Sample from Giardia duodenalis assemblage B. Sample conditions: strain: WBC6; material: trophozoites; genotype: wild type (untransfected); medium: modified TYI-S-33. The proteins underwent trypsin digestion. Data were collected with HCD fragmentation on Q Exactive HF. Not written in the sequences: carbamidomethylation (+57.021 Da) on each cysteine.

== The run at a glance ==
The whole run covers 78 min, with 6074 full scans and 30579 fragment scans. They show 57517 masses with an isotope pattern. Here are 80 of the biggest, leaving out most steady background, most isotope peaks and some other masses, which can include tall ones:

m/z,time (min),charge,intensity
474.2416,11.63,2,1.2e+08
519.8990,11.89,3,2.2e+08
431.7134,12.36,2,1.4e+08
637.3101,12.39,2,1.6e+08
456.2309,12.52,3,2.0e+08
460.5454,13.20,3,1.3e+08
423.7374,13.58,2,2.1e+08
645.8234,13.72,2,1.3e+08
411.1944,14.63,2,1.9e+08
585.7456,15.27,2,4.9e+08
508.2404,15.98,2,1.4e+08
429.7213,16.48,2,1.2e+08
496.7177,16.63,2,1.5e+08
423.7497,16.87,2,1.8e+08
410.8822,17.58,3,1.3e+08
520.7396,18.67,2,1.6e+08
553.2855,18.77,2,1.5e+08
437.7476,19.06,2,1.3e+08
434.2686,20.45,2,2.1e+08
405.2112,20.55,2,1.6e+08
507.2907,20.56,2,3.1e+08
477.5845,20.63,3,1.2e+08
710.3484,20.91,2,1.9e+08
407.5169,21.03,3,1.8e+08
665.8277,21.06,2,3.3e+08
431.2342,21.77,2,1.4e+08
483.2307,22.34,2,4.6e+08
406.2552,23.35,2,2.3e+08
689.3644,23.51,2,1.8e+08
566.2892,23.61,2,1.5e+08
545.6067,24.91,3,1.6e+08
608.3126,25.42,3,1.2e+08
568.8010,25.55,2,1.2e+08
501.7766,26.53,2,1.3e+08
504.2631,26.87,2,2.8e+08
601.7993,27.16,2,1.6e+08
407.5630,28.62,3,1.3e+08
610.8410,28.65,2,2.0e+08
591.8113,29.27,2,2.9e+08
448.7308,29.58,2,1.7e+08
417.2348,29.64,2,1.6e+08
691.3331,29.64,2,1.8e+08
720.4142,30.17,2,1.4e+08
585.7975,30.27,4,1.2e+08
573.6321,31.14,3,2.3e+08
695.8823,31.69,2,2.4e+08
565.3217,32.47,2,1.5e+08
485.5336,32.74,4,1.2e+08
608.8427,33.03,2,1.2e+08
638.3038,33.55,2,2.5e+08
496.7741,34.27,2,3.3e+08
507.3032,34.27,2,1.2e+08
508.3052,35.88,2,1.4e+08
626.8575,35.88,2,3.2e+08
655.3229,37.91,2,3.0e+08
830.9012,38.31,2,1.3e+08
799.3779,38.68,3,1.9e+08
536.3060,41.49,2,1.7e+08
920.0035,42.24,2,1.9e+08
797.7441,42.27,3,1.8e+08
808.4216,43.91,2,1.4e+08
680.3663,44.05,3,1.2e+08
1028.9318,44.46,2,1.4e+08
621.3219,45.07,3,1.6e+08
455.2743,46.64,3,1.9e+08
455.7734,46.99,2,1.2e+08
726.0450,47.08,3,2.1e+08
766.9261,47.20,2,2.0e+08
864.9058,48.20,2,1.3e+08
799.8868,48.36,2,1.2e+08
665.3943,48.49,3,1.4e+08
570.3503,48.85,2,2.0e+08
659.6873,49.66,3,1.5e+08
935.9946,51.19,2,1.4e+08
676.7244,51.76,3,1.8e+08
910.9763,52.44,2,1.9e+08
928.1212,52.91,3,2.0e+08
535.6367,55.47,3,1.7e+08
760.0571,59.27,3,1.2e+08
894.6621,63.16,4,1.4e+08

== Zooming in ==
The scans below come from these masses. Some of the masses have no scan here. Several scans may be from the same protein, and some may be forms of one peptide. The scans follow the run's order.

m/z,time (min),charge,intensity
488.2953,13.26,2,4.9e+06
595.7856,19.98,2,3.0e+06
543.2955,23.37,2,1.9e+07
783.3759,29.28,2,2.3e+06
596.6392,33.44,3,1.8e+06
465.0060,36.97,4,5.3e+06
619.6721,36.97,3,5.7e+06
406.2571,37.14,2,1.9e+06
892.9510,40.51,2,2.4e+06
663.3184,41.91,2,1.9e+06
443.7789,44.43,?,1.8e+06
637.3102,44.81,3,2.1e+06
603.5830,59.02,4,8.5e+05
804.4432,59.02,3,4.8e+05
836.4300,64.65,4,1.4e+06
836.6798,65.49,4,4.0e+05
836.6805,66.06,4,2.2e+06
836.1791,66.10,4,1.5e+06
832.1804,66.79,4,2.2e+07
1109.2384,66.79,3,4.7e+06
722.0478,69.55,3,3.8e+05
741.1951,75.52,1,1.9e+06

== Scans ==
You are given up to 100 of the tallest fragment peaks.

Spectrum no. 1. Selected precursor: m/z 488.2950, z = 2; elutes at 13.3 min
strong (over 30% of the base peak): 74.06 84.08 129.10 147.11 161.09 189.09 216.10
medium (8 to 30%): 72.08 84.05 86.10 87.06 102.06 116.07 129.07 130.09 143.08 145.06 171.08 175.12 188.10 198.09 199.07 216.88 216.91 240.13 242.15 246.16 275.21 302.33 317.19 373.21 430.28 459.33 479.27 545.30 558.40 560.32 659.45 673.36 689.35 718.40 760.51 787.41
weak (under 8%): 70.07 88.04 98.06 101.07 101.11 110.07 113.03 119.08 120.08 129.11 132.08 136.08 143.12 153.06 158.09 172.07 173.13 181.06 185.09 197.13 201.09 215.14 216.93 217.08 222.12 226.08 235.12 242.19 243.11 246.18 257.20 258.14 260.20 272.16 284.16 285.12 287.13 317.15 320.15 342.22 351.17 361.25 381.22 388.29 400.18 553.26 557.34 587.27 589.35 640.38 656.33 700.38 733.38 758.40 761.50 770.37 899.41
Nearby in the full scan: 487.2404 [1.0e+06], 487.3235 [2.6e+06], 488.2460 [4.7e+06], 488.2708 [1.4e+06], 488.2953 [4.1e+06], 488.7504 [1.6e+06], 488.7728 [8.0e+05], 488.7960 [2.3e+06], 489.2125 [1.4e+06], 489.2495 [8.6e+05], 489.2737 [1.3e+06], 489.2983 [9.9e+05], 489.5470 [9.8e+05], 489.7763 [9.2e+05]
Best match: TNTTVAIKK
Confidence: 99%
Labelled peaks: Imm-V = 72.08 | a1 = 74.06 | Imm-K-NH3 = 84.08 | Imm-L/I = 86.10 | Imm-N = 87.06 | Imm-K = 101.11 | y1-H2O = 129.10 | y1-NH3 = 130.09 | y1 = 147.11 | a2 = 188.10 | b2-H2O = 198.09 | b2-NH3 = 199.07 | b2 = 216.10 | y2-H2O = 257.20 | internal TVA = 272.16 | y2 = 275.21 | internal TTVA = 373.21 | y3 = 388.29 | b4-H2O = 400.18 | y4 = 459.33 | y5 = 558.40 | y6 = 659.45
Likely interfering peptide: STNQDLAAR (2+, m/z 488.25): y1 = 175.12 | b2 = 189.09 | y2 = 246.16 | y3 = 317.19 | y4 = 430.28 | y5 = 545.30 | y6 = 673.36 | y7 = 787.41

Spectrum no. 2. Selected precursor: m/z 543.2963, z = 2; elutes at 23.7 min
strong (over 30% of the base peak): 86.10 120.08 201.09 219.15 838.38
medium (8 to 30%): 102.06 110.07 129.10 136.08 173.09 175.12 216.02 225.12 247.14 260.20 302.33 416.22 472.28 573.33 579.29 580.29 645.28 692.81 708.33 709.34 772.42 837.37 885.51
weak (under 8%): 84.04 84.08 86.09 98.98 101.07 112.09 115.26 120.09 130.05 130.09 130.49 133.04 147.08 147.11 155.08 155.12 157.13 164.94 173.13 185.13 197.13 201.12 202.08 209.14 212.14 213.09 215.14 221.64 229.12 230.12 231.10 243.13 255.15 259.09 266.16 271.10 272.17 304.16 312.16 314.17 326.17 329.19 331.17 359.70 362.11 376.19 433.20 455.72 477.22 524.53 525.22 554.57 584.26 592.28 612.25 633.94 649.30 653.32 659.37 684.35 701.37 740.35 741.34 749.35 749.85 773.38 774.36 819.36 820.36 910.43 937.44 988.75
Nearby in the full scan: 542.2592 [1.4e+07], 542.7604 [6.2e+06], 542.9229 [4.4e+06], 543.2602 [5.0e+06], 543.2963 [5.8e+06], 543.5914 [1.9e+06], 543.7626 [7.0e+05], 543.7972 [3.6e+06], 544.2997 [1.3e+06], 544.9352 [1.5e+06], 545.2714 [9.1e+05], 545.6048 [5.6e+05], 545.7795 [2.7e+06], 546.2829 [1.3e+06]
Best match: AEIAQTPDLK
Confidence: 99%
Labelled peaks: Imm-E-H2O = 84.04 | Imm-K-NH3 = 84.08 | Imm-L/I = 86.10 | Imm-Q = 101.07 | Imm-E = 102.06 | y1-H2O = 129.10 | y1-NH3 = 130.09 | y1 = 147.11 | a2 = 173.09 | b2 = 201.09 | y2 = 260.20 | b3 = 314.17 | internal PDL = 326.17 | y4 = 472.28 | y5 = 573.33 | y6-NH3 = 684.35 | y6 = 701.37 | y7 = 772.42 | y8 = 885.51
Likely interfering peptide: FVEEYSGPR (2+, m/z 542.26): y1 = 175.12 | b2 = 247.14 | y2 = 272.17 | y3 = 329.19 | b3 = 376.19 | y4 = 416.22 | y5 = 579.29 | y6 = 708.33 | y7 = 837.37

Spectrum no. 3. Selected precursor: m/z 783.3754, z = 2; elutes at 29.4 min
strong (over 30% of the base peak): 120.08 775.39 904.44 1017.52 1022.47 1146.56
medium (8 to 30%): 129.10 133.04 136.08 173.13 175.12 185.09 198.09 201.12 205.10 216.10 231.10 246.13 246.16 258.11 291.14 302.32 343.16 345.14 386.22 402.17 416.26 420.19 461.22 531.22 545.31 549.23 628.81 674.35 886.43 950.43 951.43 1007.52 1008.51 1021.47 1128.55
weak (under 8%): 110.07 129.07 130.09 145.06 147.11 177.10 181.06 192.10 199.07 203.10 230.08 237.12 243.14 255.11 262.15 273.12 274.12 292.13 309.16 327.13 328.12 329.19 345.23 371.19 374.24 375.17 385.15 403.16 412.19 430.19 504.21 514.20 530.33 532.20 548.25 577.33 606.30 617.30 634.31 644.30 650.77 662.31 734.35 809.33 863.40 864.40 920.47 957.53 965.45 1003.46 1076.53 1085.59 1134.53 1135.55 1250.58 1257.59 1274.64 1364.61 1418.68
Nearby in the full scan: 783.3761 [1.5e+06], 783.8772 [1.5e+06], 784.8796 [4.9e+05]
Best match: FGSQEIETEEAVAR
Confidence: 99%
Labelled peaks: Imm-F = 120.08 | internal GS = 145.06 | y1 = 175.12 | a2 = 177.10 | internal SQ-H2O = 198.09 | internal ET-CO = 203.10 | b2 = 205.10 | internal SQ = 216.10 | internal ET = 231.10 | internal EI = 243.14 | y2 = 246.16 | internal GSQ-H2O = 255.11 | internal QE = 258.11 | internal GSQ = 273.12 | b3-H2O = 274.12 | b3 = 292.13 | internal SQE-H2O = 327.13 | internal SQE = 345.14 | y3 = 345.23 | internal QEI = 371.19 | b4-NH3 = 403.16 | y4 = 416.26 | b4 = 420.19 | b5-H2O = 531.22 | b5-NH3 = 532.20 | y5 = 545.31 | b5 = 549.23 | y11-H2O++ = 628.81 | b6-H2O = 644.30 | b6 = 662.31 | y6 = 674.35 | y7 = 775.39 | y8-H2O = 886.43 | y8 = 904.44 | y9 = 1017.52 | y10-H2O = 1128.55 | y10 = 1146.56 | y11-NH3 = 1257.59 | y13 = 1418.68

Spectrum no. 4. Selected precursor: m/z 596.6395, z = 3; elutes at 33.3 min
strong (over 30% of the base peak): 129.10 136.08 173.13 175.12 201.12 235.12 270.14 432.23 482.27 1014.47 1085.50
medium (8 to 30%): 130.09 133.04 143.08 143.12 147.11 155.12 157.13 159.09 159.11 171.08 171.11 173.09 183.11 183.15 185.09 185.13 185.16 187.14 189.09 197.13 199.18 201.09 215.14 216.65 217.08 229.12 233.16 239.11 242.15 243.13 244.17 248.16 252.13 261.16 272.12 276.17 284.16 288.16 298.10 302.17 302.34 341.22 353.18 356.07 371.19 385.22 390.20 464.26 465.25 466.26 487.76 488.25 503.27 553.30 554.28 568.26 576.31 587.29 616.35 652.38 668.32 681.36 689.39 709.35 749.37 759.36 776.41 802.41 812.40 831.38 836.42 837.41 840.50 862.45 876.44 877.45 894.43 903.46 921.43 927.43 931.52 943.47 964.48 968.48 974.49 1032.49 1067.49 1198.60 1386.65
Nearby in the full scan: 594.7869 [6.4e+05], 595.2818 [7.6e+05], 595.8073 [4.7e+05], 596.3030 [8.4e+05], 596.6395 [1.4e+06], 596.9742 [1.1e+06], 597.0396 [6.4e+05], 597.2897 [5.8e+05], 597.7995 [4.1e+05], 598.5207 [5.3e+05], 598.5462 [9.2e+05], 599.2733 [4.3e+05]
Best match: ISSISTLASDCGLPHTK at M+1
Confidence: 90%
Labelled peaks: y1-H2O = 129.10 | y1-NH3 = 130.09 | Imm-C(cam) = 133.04 | y1 = 147.11 | a2 = 173.13 | b2-H2O = 183.11 | b2 = 201.12 | y2 = 248.16 | b3-H2O = 270.14 | b3 = 288.16 | y3 = 385.22 | y4-H2O = 464.26 | y4-NH3 = 465.25 | y4 = 482.27 | y6 = 652.38 | y7 = 812.40 | y16++ = 837.41 | y8 = 927.43 | y9 = 1014.47 | y10-H2O = 1067.49 | y10 = 1085.50 | y11 = 1198.60 | y13 = 1386.65

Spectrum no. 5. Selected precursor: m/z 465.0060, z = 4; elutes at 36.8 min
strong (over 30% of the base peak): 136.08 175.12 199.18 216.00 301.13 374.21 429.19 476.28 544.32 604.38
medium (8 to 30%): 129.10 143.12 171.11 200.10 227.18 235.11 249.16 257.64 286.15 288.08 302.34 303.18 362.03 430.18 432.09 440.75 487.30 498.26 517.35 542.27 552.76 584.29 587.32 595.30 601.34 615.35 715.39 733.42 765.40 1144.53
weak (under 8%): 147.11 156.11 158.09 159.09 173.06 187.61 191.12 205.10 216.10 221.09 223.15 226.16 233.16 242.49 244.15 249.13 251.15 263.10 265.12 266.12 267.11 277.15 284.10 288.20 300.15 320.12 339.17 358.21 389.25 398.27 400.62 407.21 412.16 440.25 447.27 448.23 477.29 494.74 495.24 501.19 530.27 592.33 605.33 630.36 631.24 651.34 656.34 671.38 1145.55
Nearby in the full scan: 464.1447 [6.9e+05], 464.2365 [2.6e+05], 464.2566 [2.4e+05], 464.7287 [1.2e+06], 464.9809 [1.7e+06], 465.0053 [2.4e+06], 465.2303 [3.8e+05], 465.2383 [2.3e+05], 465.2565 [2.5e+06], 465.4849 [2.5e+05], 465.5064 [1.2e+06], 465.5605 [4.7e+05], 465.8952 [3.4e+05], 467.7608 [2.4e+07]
Best match: LLYEHPKVDFAGLAQR
Confidence: 99%
Labelled peaks: Imm-Y = 136.08 | y1-NH3 = 158.09 | y1 = 175.12 | y3++ = 187.61 | a2 = 199.18 | b2 = 227.18 | y4++ = 244.15 | y2-NH3 = 286.15 | y2 = 303.18 | y3 = 374.21 | internal PKVD = 440.25 | y4 = 487.30 | y5 = 544.32 | internal PKVDF = 587.32 | y11-H2O++ = 592.33 | y11++ = 601.34 | y6 = 615.35 | b5 = 656.34
Likely interfering peptide: YHQLFGDDFESTLRK (4+, m/z 464.73): y1 = 147.11 | b2 = 301.13 | b3 = 429.19 | y4 = 517.35 | b4 = 542.27 | y5 = 604.38 | y6 = 733.42

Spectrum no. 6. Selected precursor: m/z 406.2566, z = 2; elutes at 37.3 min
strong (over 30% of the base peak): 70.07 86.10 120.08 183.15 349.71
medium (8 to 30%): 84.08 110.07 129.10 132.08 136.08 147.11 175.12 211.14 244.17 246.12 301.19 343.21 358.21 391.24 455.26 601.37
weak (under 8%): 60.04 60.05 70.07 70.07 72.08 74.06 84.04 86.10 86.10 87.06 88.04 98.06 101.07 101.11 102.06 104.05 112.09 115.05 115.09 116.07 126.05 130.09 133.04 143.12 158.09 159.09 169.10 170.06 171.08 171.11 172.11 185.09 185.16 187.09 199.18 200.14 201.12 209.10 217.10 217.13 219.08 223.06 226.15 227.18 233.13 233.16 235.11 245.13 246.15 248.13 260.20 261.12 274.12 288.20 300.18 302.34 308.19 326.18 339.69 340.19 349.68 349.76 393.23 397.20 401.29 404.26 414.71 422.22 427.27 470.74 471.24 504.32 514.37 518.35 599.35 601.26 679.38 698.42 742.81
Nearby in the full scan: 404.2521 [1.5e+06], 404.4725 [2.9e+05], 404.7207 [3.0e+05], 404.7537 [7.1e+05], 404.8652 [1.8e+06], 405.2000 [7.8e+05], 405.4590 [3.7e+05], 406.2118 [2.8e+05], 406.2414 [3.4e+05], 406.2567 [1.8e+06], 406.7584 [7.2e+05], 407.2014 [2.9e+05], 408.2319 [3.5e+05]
Best match: LPPLFPK
Confidence: 99%
Protein: methionine--tRNA ligase (QR46_1945, A0A132NVG7)
Labelled peaks: Imm-P = 70.07 | Imm-K-NH3 = 84.08 | Imm-L/I = 86.10 | Imm-K = 101.11 | Imm-F = 120.08 | y1-H2O = 129.10 | y1-NH3 = 130.09 | y1 = 147.11 | a2 = 183.15 | b2 = 211.14 | internal FP-CO = 217.13 | y2-H2O = 226.15 | y2 = 244.17 | internal FP = 245.13 | y5++ = 301.19 | b3 = 308.19 | y6++ = 349.71 | internal PLF = 358.21 | y3 = 391.24 | internal PPLF = 455.26 | y4 = 504.32 | y5 = 601.37 | y6 = 698.42

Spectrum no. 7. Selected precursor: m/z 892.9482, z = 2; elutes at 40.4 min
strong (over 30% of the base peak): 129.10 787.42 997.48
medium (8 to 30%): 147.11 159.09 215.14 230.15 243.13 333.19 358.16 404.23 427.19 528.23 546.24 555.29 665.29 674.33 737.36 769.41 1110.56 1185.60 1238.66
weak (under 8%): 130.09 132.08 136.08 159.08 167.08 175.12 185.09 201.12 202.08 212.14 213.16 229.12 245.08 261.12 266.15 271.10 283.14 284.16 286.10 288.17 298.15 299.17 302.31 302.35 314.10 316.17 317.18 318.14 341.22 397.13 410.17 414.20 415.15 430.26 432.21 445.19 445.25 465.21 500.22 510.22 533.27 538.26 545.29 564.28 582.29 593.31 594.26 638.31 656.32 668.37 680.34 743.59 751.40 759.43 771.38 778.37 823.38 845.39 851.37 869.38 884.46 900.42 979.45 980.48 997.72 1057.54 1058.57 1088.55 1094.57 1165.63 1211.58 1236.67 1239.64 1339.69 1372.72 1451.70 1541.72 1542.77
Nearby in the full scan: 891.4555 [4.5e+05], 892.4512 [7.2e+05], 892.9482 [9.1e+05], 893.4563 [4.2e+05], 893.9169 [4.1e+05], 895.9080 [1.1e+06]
Best match: IEDSTKIPYGFEAWK at M+1
Confidence: 90%
Labelled peaks: y1-H2O = 129.10 | y1-NH3 = 130.09 | Imm-Y = 136.08 | y1 = 147.11 | Imm-W = 159.09 | internal TK-H2O = 212.14 | a2 = 215.14 | internal TK = 230.15 | b2 = 243.13 | internal ED = 245.08 | internal PY = 261.12 | internal STK-H2O = 299.17 | y2-NH3 = 316.17 | internal STK = 317.18 | internal PYG = 318.14 | y2 = 333.19 | b3 = 358.16 | y3 = 404.23 | internal STKI = 430.26 | internal DSTK = 432.21 | b4 = 445.19 | internal PYGF = 465.21 | b5-H2O = 528.23 | y4 = 533.27 | b5 = 546.24 | internal PYGFE = 594.26 | b6-H2O = 656.32 | internal PYGFEA = 665.29 | b6 = 674.33 | y5 = 680.34 | y6 = 737.36 | a7 = 759.43 | b7-H2O = 769.41 | y13++ = 771.38 | b7 = 787.42 | b8 = 884.46 | y7 = 900.42 | y8 = 997.48 | y9 = 1110.56 | y10 = 1238.66 | b13 = 1451.70

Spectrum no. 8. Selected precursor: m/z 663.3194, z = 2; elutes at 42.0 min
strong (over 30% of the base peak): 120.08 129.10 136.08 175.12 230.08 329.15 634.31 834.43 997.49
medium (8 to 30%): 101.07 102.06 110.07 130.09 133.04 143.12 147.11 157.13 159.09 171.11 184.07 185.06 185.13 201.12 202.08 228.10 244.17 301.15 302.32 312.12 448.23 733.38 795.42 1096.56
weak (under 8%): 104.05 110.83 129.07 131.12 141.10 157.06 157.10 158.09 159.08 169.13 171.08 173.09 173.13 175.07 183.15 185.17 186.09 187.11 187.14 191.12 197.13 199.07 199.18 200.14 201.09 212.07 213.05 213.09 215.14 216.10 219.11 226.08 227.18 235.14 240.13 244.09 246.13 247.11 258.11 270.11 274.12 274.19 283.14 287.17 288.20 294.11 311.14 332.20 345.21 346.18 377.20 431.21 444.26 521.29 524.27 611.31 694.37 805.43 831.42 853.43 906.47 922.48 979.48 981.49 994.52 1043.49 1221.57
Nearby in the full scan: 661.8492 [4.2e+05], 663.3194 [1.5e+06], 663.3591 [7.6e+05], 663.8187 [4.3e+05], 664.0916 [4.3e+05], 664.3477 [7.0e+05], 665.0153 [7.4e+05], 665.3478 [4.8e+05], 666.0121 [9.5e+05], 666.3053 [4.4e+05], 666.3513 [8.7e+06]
Best match: NDVYTVWCLR
Confidence: 99%
Labelled peaks: Imm-C(cam) = 133.04 | Imm-Y = 136.08 | y1-NH3 = 158.09 | Imm-W = 159.09 | internal TV-CO = 173.13 | y1 = 175.12 | internal TV = 201.12 | a2 = 202.08 | b2-H2O = 212.07 | b2-NH3 = 213.05 | b2 = 230.08 | internal CL = 274.12 | y2 = 288.20 | a3 = 301.15 | b3-H2O = 311.14 | b3-NH3 = 312.12 | b3 = 329.15 | y3-NH3 = 431.21 | y3 = 448.23 | y4 = 634.31 | y5 = 733.38 | y6 = 834.43 | y7-H2O = 979.48 | y7 = 997.49 | y8 = 1096.56

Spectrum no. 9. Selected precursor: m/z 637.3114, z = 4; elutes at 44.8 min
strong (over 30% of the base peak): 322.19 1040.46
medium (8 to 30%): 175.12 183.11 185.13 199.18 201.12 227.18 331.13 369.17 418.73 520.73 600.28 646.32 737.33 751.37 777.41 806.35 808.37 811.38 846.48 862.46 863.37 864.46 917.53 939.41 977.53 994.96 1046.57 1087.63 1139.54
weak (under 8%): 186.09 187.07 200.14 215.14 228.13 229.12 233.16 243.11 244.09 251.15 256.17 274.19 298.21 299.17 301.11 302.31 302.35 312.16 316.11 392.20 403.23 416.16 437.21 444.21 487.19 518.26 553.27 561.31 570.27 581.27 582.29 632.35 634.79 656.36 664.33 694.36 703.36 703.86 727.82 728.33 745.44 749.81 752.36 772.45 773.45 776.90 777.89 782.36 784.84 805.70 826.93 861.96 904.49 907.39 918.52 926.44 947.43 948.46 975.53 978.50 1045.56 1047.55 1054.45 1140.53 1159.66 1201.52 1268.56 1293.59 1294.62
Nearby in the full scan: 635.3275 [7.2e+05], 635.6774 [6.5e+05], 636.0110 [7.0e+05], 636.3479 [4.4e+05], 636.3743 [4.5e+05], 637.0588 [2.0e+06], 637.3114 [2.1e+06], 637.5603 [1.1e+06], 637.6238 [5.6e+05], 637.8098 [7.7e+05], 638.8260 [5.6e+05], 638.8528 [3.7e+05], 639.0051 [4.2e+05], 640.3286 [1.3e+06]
Best match: LSENLHGLLNGEEVTMAHYDFR at M+1
Confidence: 99%
Labelled peaks: y1 = 175.12 | b2-H2O = 183.11 | internal GE = 187.07 | internal LL-CO = 199.18 | internal NL-CO = 200.14 | b2 = 201.12 | internal LL = 227.18 | internal NL = 228.13 | internal EV = 229.12 | internal EN = 244.09 | internal LH = 251.15 | internal NGE = 301.11 | b3-H2O = 312.16 | internal GEE = 316.11 | y2 = 322.19 | internal SEN = 331.13 | y5++ = 369.17 | internal HYD = 416.16 | y3 = 437.21 | b4 = 444.21 | internal AHYD = 487.19 | y8++ = 520.73 | y9++ = 570.27 | y4 = 600.28 | y10++ = 634.79 | b6 = 694.36 | y12++ = 727.82 | y12++ M+1 = 728.33 | y5 = 737.33 | b7 = 751.37 | y20+++ = 782.36 | y13++ = 784.84 | y6 = 808.37 | y21+++ = 811.38 | b8 = 864.46 | y16++ = 926.44 | y7 = 939.41 | b9 = 977.53 | y17++ = 994.96 | y8 = 1040.46 | y9 = 1139.54 | y10 = 1268.56

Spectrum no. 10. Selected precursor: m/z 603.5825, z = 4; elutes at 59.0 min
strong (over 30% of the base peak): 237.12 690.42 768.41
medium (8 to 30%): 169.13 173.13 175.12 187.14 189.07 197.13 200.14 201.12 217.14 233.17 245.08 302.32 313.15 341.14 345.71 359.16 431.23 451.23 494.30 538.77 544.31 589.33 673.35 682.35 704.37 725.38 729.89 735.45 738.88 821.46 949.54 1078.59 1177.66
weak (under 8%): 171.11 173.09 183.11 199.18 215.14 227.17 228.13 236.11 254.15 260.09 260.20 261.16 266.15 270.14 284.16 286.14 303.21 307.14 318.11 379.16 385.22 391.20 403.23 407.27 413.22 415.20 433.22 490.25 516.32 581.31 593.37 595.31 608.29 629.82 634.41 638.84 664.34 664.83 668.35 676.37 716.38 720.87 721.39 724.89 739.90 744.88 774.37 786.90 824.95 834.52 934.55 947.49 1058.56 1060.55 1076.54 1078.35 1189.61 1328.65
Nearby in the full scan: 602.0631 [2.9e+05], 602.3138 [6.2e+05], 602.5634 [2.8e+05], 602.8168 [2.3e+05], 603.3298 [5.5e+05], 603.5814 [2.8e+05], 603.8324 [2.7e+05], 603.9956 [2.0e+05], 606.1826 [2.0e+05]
Best match: RFEGLTKDEISSLLMPVSFLK at M+1
Confidence: 99%
Labelled peaks: y2 = 260.20 | internal PVS-H2O = 266.15 | internal PVS = 284.16 | y6++ = 345.71 | y3 = 407.27 | b3-H2O = 415.20 | internal PVSF = 431.23 | b3 = 433.22 | y4 = 494.30 | b9++ = 538.77 | internal PVSFL = 544.31 | y5 = 593.37 | b10++ = 595.31 | b11-H2O++ = 629.82 | b11++ = 638.84 | b12-H2O++ = 673.35 | b12++ = 682.35 | y6 = 690.42 | b6 = 704.37 | b13-H2O++ = 729.89 | b13++ = 738.88 | b14-NH3++ = 786.90 | y7 = 821.46 | y8 = 934.55 | b8 = 947.49 | b9 = 1076.54 | b10 = 1189.61

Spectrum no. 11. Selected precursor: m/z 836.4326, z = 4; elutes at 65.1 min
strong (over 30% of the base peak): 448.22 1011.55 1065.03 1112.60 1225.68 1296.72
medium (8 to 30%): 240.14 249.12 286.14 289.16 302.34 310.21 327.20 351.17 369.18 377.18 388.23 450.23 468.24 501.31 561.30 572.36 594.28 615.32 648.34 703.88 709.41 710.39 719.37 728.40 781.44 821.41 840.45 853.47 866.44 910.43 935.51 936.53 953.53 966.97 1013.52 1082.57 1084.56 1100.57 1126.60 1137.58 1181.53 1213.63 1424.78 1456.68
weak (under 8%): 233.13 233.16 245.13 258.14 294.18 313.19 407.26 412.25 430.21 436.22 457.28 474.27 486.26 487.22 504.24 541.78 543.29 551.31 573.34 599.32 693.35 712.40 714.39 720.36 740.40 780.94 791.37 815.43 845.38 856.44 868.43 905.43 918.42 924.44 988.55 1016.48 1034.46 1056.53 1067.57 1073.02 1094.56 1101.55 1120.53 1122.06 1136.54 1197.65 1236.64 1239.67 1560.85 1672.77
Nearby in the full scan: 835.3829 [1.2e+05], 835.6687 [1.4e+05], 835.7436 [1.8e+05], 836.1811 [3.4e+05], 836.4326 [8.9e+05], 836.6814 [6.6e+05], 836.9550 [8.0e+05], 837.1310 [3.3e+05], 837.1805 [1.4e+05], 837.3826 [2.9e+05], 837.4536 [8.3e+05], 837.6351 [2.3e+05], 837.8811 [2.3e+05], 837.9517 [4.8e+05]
Best match: EGVTVKPEIM[Oxidation]IPVLFSENEMEIMHALVNR at M+1
Confidence: 98%
Labelled peaks: a3 = 258.14 | b3 = 286.14 | y2 = 289.16 | internal IPV = 310.21 | internal LVN = 327.20 | b4-H2O = 369.18 | y3 = 388.23 | y11+++ = 448.22 | internal PVLF = 457.28 | b5-H2O = 468.24 | b5 = 486.26 | internal PEIM[Oxidation] = 487.22 | y4 = 501.31 | y9++ = 541.78 | y5 = 572.36 | y6 = 709.41 | b8 = 840.45 | y15++ = 910.43 | b9-H2O = 935.51 | b9 = 953.53 | y16++ = 966.97 | b28+++ = 1056.53 | b19++ = 1065.03 | y9 = 1082.57 | b10 = 1100.57 | b20-NH3++ = 1122.06 | b11 = 1213.63 | y12 = 1456.68 | y14 = 1672.77

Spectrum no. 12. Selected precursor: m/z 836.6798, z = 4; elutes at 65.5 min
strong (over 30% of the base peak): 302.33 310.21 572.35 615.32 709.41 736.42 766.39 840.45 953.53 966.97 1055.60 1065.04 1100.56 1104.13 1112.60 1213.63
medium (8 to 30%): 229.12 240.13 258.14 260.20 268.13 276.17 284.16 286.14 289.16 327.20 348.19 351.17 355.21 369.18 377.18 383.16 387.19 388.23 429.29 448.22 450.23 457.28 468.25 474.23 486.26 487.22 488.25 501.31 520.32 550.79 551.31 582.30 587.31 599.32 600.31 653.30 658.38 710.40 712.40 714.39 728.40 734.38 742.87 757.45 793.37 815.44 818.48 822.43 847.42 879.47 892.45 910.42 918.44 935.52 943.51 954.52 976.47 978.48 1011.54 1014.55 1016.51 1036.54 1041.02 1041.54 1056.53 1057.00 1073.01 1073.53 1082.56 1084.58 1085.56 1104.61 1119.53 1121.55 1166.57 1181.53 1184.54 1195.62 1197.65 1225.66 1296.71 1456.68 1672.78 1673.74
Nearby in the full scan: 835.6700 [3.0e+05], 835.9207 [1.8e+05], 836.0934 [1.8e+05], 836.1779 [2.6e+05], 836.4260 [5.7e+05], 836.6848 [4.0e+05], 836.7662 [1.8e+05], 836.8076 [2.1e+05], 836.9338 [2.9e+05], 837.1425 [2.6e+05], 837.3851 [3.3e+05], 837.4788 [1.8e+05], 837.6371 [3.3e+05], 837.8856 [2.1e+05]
Best match: EGVTVKPEIM[Oxidation]IPVLFSENEMEIMHALVNR at M+2
Confidence: 99%
Labelled peaks: a3 = 258.14 | b3-H2O = 268.13 | b3 = 286.14 | y2 = 289.16 | internal IPV = 310.21 | internal LVN = 327.20 | internal LFS = 348.19 | y6++ = 355.21 | b4-H2O = 369.18 | b4 = 387.19 | y3 = 388.23 | y11+++ = 448.22 | internal PVLF = 457.28 | b5-H2O = 468.25 | b5 = 486.26 | internal PEIM[Oxidation] = 487.22 | y4 = 501.31 | b10++ = 550.79 | y5 = 572.35 | y6 = 709.41 | y13++ = 793.37 | b8-H2O = 822.43 | b8 = 840.45 | y15++ = 910.42 | b9-H2O = 935.52 | b17++ = 943.51 | b9 = 953.53 | y16++ = 966.97 | y17++ = 1016.51 | b28+++ = 1056.53 | b19++ = 1065.04 | y9 = 1082.56 | b10 = 1100.56 | y19++ = 1121.55 | b11-H2O = 1195.62 | b11 = 1213.63 | y12 = 1456.68 | y14 = 1672.78

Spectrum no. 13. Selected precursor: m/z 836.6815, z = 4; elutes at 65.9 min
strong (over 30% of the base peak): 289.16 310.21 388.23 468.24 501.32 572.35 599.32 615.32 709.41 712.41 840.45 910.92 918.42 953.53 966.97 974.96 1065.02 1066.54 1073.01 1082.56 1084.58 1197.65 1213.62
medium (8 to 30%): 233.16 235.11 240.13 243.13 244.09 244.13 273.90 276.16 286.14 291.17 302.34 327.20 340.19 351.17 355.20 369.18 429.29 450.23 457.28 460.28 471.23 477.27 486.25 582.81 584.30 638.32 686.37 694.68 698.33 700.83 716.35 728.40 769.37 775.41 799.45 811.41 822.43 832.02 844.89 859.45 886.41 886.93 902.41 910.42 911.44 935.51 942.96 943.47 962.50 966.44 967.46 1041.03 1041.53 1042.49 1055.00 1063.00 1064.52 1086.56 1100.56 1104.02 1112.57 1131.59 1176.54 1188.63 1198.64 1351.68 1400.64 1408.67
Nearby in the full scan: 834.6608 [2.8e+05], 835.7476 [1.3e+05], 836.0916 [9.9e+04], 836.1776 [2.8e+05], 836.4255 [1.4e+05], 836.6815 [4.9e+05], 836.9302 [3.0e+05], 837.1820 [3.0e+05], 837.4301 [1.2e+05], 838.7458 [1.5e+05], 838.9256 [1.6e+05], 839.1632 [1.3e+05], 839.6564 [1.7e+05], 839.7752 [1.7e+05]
Best match: EGVTVKPEIMIPVLFSENEMEIM[Oxidation]HALVNR at M+2
Confidence: 85%
Next best: EGVTVKPEIMIPVLFSENEM[Oxidation]EIMHALVNR at M+2 (prob. 10%)
Labelled peaks (best match): internal FS = 235.11 | internal EI = 243.13 | internal EN = 244.09 | b3 = 286.14 | y2 = 289.16 | internal IPV = 310.21 | internal LVN = 327.20 | internal PEI = 340.19 | y6++ = 355.20 | b4-H2O = 369.18 | y3 = 388.23 | internal PVLF = 457.28 | b5-H2O = 468.24 | internal PEIM = 471.23 | b9++ = 477.27 | b5 = 486.25 | y4 = 501.32 | y5 = 572.35 | b11++ = 599.32 | y10++ = 615.32 | y6 = 709.41 | b8-H2O = 822.43 | b8 = 840.45 | y14++ = 844.89 | y15++ = 918.42 | b17++ = 935.51 | b9 = 953.53 | y16-NH3++ = 966.44 | y16++ = 974.96 | y18-CH4SO++ = 1041.03 | y18-CH4SO++ M+1 = 1041.53 | y18-NH3++ = 1064.52 | y18-NH3++ M+1 = 1065.02 | b10-H2O = 1066.54 | y18++ = 1073.01 | b10 = 1084.58 | b11 = 1197.65

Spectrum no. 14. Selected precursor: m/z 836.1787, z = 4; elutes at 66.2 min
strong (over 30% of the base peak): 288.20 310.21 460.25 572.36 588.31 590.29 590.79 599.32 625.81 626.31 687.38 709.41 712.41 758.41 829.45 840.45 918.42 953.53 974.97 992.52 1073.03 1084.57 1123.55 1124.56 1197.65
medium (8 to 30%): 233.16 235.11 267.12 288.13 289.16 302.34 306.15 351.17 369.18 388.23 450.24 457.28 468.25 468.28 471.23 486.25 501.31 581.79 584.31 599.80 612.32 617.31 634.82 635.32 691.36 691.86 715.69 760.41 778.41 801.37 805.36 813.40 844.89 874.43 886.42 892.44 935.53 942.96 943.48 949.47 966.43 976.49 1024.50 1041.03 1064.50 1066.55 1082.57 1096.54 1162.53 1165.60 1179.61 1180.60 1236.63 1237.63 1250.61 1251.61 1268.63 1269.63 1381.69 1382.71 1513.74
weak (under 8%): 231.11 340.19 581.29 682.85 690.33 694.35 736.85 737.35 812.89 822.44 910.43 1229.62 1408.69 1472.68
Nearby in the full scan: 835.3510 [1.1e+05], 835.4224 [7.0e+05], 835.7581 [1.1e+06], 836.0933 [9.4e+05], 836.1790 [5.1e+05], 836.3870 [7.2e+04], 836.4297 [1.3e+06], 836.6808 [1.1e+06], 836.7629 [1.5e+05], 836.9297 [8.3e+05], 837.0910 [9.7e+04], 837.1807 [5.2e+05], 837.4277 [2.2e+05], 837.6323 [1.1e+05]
Best match: EGVTVKPEIMIPVLFSENEM[Oxidation]EIMHALVNR
Confidence: 50%
Next best: EGVTVKPEIMIPVLFSENEMEIM[Oxidation]HALVNR (prob. 50%)
Labelled peaks (best match): y2 = 289.16 | internal IPV = 310.21 | internal PEI = 340.19 | b4-H2O = 369.18 | y3 = 388.23 | internal PVLF = 457.28 | b5-H2O = 468.25 | internal KPEI = 468.28 | internal PEIM = 471.23 | b5 = 486.25 | y4 = 501.31 | y5 = 572.36 | internal PEIMI = 584.31 | y6 = 709.41 | y18+++ = 715.69 | y12++ = 736.85 | y12++ M+1 = 737.35 | y13++ = 801.37 | y14-CH4SO++ = 812.89 | y14-CH4SO++ M+1 = 813.40 | b8-H2O = 822.44 | b8 = 840.45 | y14++ = 844.89 | y15-CH4SO++ = 886.42 | y15++ = 918.42 | b9-H2O = 935.53 | y16-CH4SO++ = 942.96 | b9 = 953.53 | y16++ = 974.97 | b18++ = 992.52 | y17++ = 1024.50 | y18-CH4SO++ = 1041.03 | y18-NH3++ = 1064.50 | b10-H2O = 1066.55 | y18++ = 1073.03 | y9 = 1082.57 | b10 = 1084.57 | b11 = 1197.65 | y10 = 1229.62 | b22++ = 1251.61 | y12-CH4SO = 1408.69 | y12 = 1472.68

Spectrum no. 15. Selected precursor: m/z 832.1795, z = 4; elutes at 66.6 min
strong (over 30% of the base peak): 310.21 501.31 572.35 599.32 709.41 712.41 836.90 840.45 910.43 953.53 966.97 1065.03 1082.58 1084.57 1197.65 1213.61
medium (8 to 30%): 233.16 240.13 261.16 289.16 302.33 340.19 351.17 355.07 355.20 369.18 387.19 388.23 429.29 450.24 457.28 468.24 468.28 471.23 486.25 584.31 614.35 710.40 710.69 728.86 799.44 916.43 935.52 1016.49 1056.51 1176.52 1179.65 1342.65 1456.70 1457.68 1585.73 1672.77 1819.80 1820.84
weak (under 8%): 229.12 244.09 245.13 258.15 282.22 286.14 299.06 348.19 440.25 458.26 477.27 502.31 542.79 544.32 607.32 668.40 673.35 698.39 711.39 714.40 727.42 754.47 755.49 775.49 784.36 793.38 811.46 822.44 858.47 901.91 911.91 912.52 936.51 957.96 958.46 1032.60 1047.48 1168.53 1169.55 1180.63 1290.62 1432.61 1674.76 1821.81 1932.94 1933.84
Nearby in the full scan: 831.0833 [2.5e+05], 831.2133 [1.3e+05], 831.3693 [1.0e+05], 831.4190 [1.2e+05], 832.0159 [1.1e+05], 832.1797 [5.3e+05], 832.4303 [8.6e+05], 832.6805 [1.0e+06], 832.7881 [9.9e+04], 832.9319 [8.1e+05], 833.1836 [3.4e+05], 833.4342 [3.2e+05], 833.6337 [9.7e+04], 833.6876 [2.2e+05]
Best match: EGVTVKPEIMIPVLFSENEMEIMHALVNR
Confidence: 99%
Labelled peaks: internal LF-CO = 233.16 | internal EN = 244.09 | internal IM = 245.13 | a3 = 258.15 | internal LF = 261.16 | b3 = 286.14 | y2 = 289.16 | internal IPV = 310.21 | internal PEI = 340.19 | internal LFS = 348.19 | y6++ = 355.20 | b4-H2O = 369.18 | b4 = 387.19 | y3 = 388.23 | internal PVLF = 457.28 | a5 = 458.26 | b5-H2O = 468.24 | internal PEIM = 471.23 | b9++ = 477.27 | b5 = 486.25 | y4 = 501.31 | b10++ = 542.79 | internal PVLFS = 544.32 | y5 = 572.35 | internal PEIMI = 584.31 | b11++ = 599.32 | y10++ = 607.32 | b6 = 614.35 | internal PVLFSE = 673.35 | y6 = 709.41 | y12++ = 728.86 | y13-H2O++ = 784.36 | y13++ = 793.38 | b8-H2O = 822.44 | y14++ = 836.90 | b8 = 840.45 | y15-NH3++ = 901.91 | y15++ = 910.43 | b9-NH3 = 936.51 | b9 = 953.53 | y16-H2O++ = 957.96 | y16-NH3++ = 958.46 | y16++ = 966.97 | y17++ = 1016.49 | y18-NH3++ = 1056.51 | y18++ = 1065.03 | y9 = 1082.58 | b10 = 1084.57 | b11-H2O = 1179.65 | b11-NH3 = 1180.63 | b11 = 1197.65 | y10 = 1213.61 | y11 = 1342.65 | y12 = 1456.70 | y13 = 1585.73 | y14 = 1672.77 | y16 = 1932.94

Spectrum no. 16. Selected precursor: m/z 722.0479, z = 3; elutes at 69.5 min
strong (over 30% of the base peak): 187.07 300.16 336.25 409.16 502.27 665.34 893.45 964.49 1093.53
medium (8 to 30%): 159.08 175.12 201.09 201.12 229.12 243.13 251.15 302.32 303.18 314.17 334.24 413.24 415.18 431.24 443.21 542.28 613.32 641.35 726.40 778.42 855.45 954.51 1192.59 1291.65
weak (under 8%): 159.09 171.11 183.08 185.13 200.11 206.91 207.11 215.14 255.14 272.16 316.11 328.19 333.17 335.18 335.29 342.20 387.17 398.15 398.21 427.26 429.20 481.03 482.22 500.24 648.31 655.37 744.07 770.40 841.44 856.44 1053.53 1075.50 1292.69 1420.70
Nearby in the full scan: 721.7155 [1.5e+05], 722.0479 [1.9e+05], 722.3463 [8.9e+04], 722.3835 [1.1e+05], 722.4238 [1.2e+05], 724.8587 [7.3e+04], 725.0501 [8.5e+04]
Best match: no reliable match

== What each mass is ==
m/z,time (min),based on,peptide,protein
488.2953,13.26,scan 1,TNTTVAIKK,-
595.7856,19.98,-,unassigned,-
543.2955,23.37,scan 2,AEIAQTPDLK,-
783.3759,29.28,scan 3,FGSQEIETEEAVAR,-
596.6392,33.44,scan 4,ISSISTLASDCGLPHTK at M+1,-
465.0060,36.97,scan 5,LLYEHPKVDFAGLAQR,-
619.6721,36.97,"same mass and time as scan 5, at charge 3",LLYEHPKVDFAGLAQR,-
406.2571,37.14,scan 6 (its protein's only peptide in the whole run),LPPLFPK,methionine--tRNA ligase (A0A132NVG7) (rests on one peptide)
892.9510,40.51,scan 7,IEDSTKIPYGFEAWK at M+1,-
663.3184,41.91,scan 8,NDVYTVWCLR,-
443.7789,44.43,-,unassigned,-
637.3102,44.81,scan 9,LSENLHGLLNGEEVTMAHYDFR at M+1,-
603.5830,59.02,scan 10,RFEGLTKDEISSLLMPVSFLK at M+1,-
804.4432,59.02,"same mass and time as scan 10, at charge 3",RFEGLTKDEISSLLMPVSFLK at M+1,-
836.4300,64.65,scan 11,EGVTVKPEIM[Oxidation]IPVLFSENEMEIMHALVNR at M+1,-
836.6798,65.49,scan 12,EGVTVKPEIM[Oxidation]IPVLFSENEMEIMHALVNR at M+2,-
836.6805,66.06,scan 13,EGVTVKPEIMIPVLFSENEMEIM[Oxidation]HALVNR at M+2 (site uncertain),-
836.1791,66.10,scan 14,EGVTVKPEIMIPVLFSENEM[Oxidation]EIMHALVNR (site uncertain),-
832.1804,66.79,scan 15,EGVTVKPEIMIPVLFSENEMEIMHALVNR,-
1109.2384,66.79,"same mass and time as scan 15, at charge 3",EGVTVKPEIMIPVLFSENEMEIMHALVNR,-
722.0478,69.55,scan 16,unassigned,-
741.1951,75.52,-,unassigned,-